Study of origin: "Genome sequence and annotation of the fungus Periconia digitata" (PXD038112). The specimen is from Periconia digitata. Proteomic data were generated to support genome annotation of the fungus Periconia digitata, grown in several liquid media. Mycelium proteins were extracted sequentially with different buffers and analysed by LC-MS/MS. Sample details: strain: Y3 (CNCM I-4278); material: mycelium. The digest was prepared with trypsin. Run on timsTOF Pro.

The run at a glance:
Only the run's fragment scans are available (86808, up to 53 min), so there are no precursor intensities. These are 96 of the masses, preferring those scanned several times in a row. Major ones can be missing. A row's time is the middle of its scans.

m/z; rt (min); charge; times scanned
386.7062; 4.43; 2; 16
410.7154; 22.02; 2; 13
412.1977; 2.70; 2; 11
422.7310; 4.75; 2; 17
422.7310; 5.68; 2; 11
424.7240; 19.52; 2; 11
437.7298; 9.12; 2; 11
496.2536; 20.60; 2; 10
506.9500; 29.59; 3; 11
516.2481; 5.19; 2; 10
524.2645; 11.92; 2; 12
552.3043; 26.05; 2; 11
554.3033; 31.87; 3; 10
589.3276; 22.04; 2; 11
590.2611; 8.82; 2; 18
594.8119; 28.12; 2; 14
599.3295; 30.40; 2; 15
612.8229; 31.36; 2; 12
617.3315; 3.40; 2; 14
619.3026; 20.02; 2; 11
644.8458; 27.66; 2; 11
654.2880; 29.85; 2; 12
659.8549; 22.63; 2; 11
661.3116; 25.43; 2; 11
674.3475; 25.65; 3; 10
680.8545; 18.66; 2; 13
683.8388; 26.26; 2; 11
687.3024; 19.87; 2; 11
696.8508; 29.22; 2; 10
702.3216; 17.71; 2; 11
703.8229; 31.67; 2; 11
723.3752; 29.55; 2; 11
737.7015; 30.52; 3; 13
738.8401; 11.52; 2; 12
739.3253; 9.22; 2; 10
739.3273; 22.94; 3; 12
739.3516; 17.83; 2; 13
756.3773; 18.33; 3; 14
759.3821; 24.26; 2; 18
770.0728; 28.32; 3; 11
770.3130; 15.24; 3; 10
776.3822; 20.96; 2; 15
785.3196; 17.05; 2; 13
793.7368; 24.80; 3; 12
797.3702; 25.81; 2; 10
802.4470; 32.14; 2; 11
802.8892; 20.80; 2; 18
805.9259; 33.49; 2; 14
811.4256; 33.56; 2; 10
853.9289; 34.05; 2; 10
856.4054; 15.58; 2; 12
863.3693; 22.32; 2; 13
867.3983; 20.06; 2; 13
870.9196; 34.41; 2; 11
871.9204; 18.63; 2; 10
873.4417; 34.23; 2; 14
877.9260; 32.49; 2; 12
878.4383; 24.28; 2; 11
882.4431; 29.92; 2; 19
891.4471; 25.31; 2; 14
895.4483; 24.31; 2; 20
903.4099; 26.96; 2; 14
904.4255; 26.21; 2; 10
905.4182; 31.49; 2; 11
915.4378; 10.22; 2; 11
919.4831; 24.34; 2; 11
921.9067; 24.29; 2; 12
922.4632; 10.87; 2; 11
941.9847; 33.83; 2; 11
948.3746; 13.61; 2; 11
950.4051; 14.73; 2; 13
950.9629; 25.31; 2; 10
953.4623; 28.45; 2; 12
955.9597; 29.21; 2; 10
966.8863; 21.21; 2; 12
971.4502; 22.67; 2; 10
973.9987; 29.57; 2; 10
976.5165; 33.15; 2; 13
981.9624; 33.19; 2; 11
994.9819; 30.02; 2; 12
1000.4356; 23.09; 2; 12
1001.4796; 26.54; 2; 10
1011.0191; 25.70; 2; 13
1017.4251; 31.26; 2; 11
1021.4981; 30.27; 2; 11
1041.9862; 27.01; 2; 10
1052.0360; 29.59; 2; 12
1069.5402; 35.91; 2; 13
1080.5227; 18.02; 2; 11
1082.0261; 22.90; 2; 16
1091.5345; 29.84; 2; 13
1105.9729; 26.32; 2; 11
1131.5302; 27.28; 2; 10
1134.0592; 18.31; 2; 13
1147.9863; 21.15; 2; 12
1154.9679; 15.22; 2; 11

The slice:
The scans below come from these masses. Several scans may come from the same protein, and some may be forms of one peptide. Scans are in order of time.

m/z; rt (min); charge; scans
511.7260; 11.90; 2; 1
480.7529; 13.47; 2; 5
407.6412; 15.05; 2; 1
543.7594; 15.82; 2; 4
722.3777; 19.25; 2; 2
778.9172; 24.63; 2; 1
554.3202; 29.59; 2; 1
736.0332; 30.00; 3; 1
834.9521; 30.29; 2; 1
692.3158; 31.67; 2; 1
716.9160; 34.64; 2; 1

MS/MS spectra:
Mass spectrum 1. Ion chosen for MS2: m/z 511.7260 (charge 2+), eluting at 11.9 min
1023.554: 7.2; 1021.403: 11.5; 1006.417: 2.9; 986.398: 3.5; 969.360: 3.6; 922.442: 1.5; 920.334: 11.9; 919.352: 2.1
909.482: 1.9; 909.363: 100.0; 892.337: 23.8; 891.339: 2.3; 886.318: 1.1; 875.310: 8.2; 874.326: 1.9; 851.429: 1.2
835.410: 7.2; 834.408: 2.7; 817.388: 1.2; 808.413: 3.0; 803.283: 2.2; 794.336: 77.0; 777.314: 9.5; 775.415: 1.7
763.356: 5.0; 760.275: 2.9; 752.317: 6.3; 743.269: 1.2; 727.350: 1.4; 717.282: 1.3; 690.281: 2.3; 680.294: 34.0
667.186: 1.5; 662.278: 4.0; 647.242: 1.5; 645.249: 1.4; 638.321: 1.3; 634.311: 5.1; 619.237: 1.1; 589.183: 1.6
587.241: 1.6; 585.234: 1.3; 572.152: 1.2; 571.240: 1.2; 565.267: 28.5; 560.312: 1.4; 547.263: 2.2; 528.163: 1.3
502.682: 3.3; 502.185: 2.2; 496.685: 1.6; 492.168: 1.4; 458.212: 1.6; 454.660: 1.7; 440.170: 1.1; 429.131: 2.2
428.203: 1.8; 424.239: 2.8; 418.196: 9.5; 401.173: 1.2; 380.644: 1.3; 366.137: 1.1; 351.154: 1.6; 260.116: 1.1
Proposed sequence: LDNDFNER
Match probability: 0.95
Protein: Protein transport protein SEC24 (PDIGIT_LOCUS8066, A0A9W4UHI9)
Peak labels:
y3-NH3	401.173
b4-H2O	440.170
y4-H2O	547.263
y4	565.267
b5-H2O	587.241
y5-H2O	662.278
y5	680.294
y6-NH3	777.314
y6	794.336
y7-NH3	892.337
y7	909.363

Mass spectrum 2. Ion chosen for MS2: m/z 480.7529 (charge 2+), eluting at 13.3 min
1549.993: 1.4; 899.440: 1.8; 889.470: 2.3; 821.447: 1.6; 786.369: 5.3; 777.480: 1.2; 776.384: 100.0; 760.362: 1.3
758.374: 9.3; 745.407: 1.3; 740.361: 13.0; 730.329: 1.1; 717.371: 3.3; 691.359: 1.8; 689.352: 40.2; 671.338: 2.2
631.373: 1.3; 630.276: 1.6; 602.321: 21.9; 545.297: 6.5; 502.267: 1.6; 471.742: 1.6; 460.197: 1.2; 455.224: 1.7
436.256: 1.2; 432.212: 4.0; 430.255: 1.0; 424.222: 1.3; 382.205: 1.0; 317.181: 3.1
Proposed sequence: ALSSGLDAAR
Match probability: 0.99
Protein: Protein transport protein SEC24 (PDIGIT_LOCUS8066, A0A9W4UHI9)
Peak labels:
y4	432.212
y5	545.297
y6	602.321
y7-H2O	671.338
y7	689.352
y8-H2O	758.374
y8	776.384
y9	889.470

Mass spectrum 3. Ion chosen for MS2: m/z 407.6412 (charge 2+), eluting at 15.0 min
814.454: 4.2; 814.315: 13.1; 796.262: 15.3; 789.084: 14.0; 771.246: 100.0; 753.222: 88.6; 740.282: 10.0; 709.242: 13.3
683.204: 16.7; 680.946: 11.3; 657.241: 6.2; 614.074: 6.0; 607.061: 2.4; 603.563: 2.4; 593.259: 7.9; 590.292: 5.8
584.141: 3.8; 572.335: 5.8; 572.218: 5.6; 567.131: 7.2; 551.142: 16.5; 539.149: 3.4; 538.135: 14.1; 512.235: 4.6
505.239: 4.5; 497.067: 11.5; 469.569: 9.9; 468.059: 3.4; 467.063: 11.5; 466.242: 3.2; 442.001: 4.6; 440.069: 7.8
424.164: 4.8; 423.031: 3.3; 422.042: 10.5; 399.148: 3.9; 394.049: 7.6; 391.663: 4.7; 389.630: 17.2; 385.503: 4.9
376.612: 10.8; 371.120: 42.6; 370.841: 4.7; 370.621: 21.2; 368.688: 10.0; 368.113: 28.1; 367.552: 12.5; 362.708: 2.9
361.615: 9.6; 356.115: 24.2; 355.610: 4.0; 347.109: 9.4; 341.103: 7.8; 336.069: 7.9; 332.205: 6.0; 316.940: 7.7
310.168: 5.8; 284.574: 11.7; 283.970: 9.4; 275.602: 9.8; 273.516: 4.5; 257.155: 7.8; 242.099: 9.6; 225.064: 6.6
Proposed sequence: unidentified

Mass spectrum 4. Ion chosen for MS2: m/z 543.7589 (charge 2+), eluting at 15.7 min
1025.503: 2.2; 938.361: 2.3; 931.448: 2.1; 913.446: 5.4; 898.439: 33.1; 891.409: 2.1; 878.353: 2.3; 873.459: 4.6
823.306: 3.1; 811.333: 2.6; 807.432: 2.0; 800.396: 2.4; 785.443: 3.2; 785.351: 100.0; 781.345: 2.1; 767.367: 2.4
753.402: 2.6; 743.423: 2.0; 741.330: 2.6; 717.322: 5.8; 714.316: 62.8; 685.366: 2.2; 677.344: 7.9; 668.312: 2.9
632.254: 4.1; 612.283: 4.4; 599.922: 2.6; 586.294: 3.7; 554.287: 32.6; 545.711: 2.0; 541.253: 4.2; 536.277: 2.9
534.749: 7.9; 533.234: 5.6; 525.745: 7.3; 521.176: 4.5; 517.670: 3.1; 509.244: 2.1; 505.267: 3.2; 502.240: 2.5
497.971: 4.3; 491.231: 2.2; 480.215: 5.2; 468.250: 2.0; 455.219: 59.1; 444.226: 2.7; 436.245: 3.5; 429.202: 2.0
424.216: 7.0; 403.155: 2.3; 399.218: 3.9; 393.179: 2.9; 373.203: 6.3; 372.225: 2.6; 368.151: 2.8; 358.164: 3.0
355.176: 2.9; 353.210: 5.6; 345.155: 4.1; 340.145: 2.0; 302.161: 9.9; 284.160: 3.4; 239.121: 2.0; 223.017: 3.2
Proposed sequence: STLAC(cam)VPTTH
Match probability: 0.99
Protein: Protein transport protein SEC24 (PDIGIT_LOCUS8066, A0A9W4UHI9)
Peak labels:
b3-H2O	284.160
internal LAC(cam)	345.155
y3	358.164
b4	373.203
y7 2+	393.179
internal VPTT	399.218
internal LAC(cam)V	444.226
y4	455.219
b5	533.234
prec-H2O 2+	534.749
y5-H2O	536.277
y5	554.287
y6	714.316
y7	785.351
y8	898.439
b9	931.448

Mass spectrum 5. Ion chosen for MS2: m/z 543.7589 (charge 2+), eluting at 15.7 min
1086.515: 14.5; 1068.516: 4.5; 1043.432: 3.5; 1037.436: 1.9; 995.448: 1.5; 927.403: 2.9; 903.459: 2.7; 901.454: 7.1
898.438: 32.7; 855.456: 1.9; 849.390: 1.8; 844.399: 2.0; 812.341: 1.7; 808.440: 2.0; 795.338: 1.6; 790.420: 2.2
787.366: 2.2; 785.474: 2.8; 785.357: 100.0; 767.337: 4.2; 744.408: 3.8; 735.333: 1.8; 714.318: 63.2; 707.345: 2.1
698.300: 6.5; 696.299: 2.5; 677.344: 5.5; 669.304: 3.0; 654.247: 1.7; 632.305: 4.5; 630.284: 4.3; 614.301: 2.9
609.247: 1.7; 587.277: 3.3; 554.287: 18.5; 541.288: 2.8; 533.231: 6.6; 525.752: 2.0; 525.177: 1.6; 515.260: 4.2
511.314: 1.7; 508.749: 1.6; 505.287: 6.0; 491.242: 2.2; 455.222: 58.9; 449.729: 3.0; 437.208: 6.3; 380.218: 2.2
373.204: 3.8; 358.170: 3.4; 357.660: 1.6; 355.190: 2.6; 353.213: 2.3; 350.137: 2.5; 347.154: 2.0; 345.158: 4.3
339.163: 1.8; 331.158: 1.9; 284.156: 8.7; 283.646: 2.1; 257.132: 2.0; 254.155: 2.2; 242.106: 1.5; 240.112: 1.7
Same precursor as scan 4 and at about the same time. Shared peaks include that scan's b4, b5, y3, y4, y5, y6, y7 and y8.
Proposed sequence: STLAC(cam)VPTTH
Match probability: 0.99
Protein: Protein transport protein SEC24 (PDIGIT_LOCUS8066, A0A9W4UHI9)
Peak labels:
b3-H2O	284.156
internal LAC(cam)	345.158
b4-H2O	355.190
y6 2+	357.660
y3	358.170
b4	373.204
y4-H2O	437.208
y8 2+	449.729
y4	455.222
y9-H2O 2+	491.242
b5	533.231
y5	554.287
b6-H2O	614.301
b6	632.305
y6-H2O	696.299
y6	714.318
y7-H2O	767.337
y7	785.357
y8	898.438
prec	1086.515

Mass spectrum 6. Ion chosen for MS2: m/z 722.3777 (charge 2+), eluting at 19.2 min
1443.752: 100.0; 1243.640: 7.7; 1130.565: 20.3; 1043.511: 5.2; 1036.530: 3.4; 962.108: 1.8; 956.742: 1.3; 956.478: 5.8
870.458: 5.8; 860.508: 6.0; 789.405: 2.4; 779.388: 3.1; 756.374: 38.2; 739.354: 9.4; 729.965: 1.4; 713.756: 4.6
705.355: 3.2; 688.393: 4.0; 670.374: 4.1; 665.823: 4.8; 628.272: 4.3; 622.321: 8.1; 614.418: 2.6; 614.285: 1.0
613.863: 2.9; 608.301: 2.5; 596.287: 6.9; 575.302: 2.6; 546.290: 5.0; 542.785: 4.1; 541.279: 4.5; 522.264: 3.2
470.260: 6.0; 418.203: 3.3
Proposed sequence: TVISSSLPNHGFGK
Match probability: 0.99
Protein: Protein transport protein SEC24 (PDIGIT_LOCUS8066, A0A9W4UHI9)
Peak labels:
b5-H2O	470.260
y10 2+	522.264
b6	575.302
y12 2+	622.321
b7-H2O	670.374
b7	688.393
y7-NH3	739.354
y7	756.374
y9	956.478
b10	1036.530
y10	1043.511
y11	1130.565
y12	1243.640
prec	1443.752

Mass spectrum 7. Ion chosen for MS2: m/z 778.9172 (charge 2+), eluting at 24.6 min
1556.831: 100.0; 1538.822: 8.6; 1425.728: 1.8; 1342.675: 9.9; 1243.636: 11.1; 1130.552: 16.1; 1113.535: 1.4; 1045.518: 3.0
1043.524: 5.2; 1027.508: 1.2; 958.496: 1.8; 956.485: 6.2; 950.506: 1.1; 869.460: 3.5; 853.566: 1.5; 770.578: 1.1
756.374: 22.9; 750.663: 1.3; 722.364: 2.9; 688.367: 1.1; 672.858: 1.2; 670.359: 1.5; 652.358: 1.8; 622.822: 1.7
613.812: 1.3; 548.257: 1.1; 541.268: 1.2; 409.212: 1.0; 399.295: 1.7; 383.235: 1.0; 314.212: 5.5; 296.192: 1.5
Against scan 6, this peptide measures about 113.08 Da heavier. Recurring here: scan 6's y7, y9, y10, y11 and y12.
Proposed sequence: ITVISSSLPNHGFGK
Match probability: 0.90
Protein: Protein transport protein SEC24 (PDIGIT_LOCUS8066, A0A9W4UHI9)
Peak labels:
b3-H2O	296.192
y12-NH3 2+	613.812
y7	756.374
y8	869.460
y9	956.485
y10	1043.524
y11-NH3	1113.535
y11	1130.552
y12	1243.636
y14-H2O	1425.728
prec	1556.831

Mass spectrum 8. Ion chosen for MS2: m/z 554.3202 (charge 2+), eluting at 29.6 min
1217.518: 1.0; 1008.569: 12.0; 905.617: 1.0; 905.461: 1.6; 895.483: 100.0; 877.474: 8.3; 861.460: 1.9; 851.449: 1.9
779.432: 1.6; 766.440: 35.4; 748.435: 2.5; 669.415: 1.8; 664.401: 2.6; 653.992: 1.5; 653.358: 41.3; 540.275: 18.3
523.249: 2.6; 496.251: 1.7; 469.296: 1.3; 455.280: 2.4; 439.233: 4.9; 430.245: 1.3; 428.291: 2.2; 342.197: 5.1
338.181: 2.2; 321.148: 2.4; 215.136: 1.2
Proposed sequence: VIEILTTYR
Match probability: 0.99
Protein: Protein transport protein SEC24 (PDIGIT_LOCUS8066, A0A9W4UHI9)
Peak labels:
internal LT	215.136
y2	338.181
b3	342.197
y3	439.233
b4	455.280
internal IEIL	469.296
y4-NH3	523.249
y4	540.275
y5	653.358
b6	669.415
y6-H2O	748.435
y6	766.440
y7-H2O	877.474
y7	895.483
y8	1008.569

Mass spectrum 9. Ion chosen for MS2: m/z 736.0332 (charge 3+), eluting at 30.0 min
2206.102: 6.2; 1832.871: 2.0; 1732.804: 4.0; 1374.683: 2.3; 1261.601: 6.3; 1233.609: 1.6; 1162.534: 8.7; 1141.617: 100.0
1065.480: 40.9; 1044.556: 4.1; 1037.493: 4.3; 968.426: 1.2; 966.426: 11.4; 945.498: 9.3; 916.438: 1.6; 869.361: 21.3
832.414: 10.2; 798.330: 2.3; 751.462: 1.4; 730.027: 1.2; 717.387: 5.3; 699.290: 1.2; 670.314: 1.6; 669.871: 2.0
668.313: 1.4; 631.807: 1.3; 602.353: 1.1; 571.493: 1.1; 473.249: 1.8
Proposed sequence: TSLHDDEAPVPVIDDQVISR
Match probability: 0.99
Protein: Protein transport protein SEC24 (PDIGIT_LOCUS8066, A0A9W4UHI9)
Peak labels:
y8 2+	473.249
y5	602.353
y6	717.387
prec-H2O 3+	730.027
b7	798.330
y7	832.414
b8	869.361
b17 2+	916.438
y8	945.498
a10	1037.493
y9	1044.556
b10	1065.480
y10	1141.617
b11	1162.534
a12	1233.609
b12	1261.601
b13	1374.683
b16	1732.804
prec	2206.102

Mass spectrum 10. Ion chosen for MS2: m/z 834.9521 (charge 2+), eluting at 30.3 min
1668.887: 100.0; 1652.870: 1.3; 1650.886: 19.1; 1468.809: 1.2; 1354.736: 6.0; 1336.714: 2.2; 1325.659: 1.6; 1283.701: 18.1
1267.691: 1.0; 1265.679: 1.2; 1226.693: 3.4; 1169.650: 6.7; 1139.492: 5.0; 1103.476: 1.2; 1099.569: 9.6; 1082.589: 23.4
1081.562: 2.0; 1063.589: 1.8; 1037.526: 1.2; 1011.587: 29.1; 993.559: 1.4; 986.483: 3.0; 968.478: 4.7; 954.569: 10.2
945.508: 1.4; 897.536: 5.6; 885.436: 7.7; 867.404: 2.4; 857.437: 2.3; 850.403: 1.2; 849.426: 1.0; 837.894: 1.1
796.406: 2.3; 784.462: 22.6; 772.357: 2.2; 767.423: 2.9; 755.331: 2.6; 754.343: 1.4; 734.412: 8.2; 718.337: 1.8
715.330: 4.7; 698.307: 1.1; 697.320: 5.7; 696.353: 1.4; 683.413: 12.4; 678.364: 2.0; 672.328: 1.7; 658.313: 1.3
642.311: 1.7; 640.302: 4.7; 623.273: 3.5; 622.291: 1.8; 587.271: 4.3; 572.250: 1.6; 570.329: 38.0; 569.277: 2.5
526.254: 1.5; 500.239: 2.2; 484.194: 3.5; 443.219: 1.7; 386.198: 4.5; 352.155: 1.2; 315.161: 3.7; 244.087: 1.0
Proposed sequence: SNLAGGSAGGLTLPANLR
Match probability: 0.99
Protein: Protein transport protein SEC24 (PDIGIT_LOCUS8066, A0A9W4UHI9)
Peak labels:
b3	315.161
b4	386.198
b5	443.219
b6	500.239
y5	570.329
b7	587.271
b8-H2O	640.302
b8	658.313
y6	683.413
b9-H2O	697.320
b9-NH3	698.307
b9	715.330
y16 2+	734.412
b10-H2O	754.343
b10-NH3	755.331
y7-NH3	767.423
b10	772.357
y7	784.462
a11	857.437
b11	885.436
y8	897.536
y9	954.569
b12-H2O	968.478
b12	986.483
y10-H2O	993.559
y10	1011.587
b13-H2O	1081.562
b13	1099.569
y12	1169.650
y13	1226.693
y14-H2O	1265.679
y14	1283.701
y15-H2O	1336.714
y15	1354.736
prec	1668.887

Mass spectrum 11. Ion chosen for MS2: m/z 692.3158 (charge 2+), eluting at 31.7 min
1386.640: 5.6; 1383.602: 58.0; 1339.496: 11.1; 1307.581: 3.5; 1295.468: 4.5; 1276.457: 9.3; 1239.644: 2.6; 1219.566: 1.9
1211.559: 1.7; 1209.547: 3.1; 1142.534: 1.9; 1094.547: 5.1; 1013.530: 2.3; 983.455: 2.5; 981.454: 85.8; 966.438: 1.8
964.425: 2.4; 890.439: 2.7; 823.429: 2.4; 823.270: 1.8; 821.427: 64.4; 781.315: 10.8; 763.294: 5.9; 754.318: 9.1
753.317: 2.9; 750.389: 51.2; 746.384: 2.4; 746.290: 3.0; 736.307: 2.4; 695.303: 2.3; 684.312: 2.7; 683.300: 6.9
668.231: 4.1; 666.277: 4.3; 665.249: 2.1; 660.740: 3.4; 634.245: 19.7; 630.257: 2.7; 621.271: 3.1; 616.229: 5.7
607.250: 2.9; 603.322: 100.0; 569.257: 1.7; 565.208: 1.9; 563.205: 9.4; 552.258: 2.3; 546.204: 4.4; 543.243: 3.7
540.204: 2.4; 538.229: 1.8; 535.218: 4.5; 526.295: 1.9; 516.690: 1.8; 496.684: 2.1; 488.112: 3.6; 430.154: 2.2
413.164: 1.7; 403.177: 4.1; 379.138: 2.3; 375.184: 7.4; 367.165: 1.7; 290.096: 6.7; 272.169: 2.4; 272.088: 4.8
Proposed sequence: SSDLC(cam)AFPSFPR
Match probability: 0.99
Protein: Protein transport protein SEC24 (PDIGIT_LOCUS8066, A0A9W4UHI9)
Peak labels:
b3-H2O	272.088
y2	272.169
b3	290.096
a4	375.184
internal C(cam)AF	379.138
b4	403.177
a5	535.218
b5	563.205
y5	603.322
b6-H2O	616.229
b6	634.245
y6	750.389
a7	753.317
b7-H2O	763.294
b7	781.315
y7	821.427
y8-NH3	964.425
y8	981.454
y9	1094.547
y10	1209.547

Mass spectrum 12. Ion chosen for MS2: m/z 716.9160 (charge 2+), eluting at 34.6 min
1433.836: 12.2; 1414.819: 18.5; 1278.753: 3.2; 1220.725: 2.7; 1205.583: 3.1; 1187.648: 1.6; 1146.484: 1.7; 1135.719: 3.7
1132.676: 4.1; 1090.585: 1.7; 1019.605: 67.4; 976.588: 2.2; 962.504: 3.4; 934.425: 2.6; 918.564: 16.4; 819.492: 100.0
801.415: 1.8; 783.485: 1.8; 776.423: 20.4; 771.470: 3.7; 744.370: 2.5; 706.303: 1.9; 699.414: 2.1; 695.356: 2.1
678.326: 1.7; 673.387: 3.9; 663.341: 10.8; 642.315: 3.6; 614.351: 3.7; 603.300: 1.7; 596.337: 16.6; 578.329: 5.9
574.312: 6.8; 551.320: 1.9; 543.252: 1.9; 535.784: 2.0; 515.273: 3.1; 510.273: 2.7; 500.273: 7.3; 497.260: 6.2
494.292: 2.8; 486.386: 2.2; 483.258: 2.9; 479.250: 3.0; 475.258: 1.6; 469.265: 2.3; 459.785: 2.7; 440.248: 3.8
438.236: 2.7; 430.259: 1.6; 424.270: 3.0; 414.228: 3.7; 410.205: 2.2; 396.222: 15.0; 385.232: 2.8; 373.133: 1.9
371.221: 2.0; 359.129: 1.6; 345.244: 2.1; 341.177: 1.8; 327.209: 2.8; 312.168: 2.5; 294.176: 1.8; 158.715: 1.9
Proposed sequence: GVGSITVPTLYVVK
Match probability: 0.90
Protein: Protein transport protein SEC24 (PDIGIT_LOCUS8066, A0A9W4UHI9)
Peak labels:
y3	345.244
b5-H2O	396.222
b5	414.228
y8 2+	459.785
b6-H2O	497.260
b6	515.273
b7-H2O	596.337
b7	614.351
internal PTLYVV	673.387
y7	819.492
y8	918.564
y9	1019.605
y10	1132.676
b12	1187.648
Probably mixed in: EVADGWLYPDIR, charge 2, m/z 717.35; its peaks: y4 500.273, y5 663.341, y6 776.423, b8 934.425, y7 962.504, y10 1205.583

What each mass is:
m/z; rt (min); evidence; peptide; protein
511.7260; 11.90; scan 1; LDNDFNER; Protein transport protein SEC24 (A0A9W4UHI9)
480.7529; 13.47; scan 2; ALSSGLDAAR; Protein transport protein SEC24 (A0A9W4UHI9)
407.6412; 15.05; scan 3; unassigned; -
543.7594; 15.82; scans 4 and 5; STLAC(cam)VPTTH; Protein transport protein SEC24 (A0A9W4UHI9)
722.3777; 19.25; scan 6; TVISSSLPNHGFGK; Protein transport protein SEC24 (A0A9W4UHI9)
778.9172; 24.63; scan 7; ITVISSSLPNHGFGK; Protein transport protein SEC24 (A0A9W4UHI9)
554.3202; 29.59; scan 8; VIEILTTYR; Protein transport protein SEC24 (A0A9W4UHI9)
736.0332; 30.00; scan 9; TSLHDDEAPVPVIDDQVISR; Protein transport protein SEC24 (A0A9W4UHI9)
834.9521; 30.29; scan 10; SNLAGGSAGGLTLPANLR; Protein transport protein SEC24 (A0A9W4UHI9)
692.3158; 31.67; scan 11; SSDLC(cam)AFPSFPR; Protein transport protein SEC24 (A0A9W4UHI9)
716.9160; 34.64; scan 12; GVGSITVPTLYVVK; Protein transport protein SEC24 (A0A9W4UHI9)

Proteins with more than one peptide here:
- Scans 1, 2, 4, 5, 6, 7, 8, 9, 10, 11 and 12: 10 peptides of Protein transport protein SEC24 (PDIGIT_LOCUS8066, A0A9W4UHI9). These scans cover residues 137-146, 164-183, 392-406, 528-539, 612-621, 628-654, 785-792 and 807-820 of its 876 residues.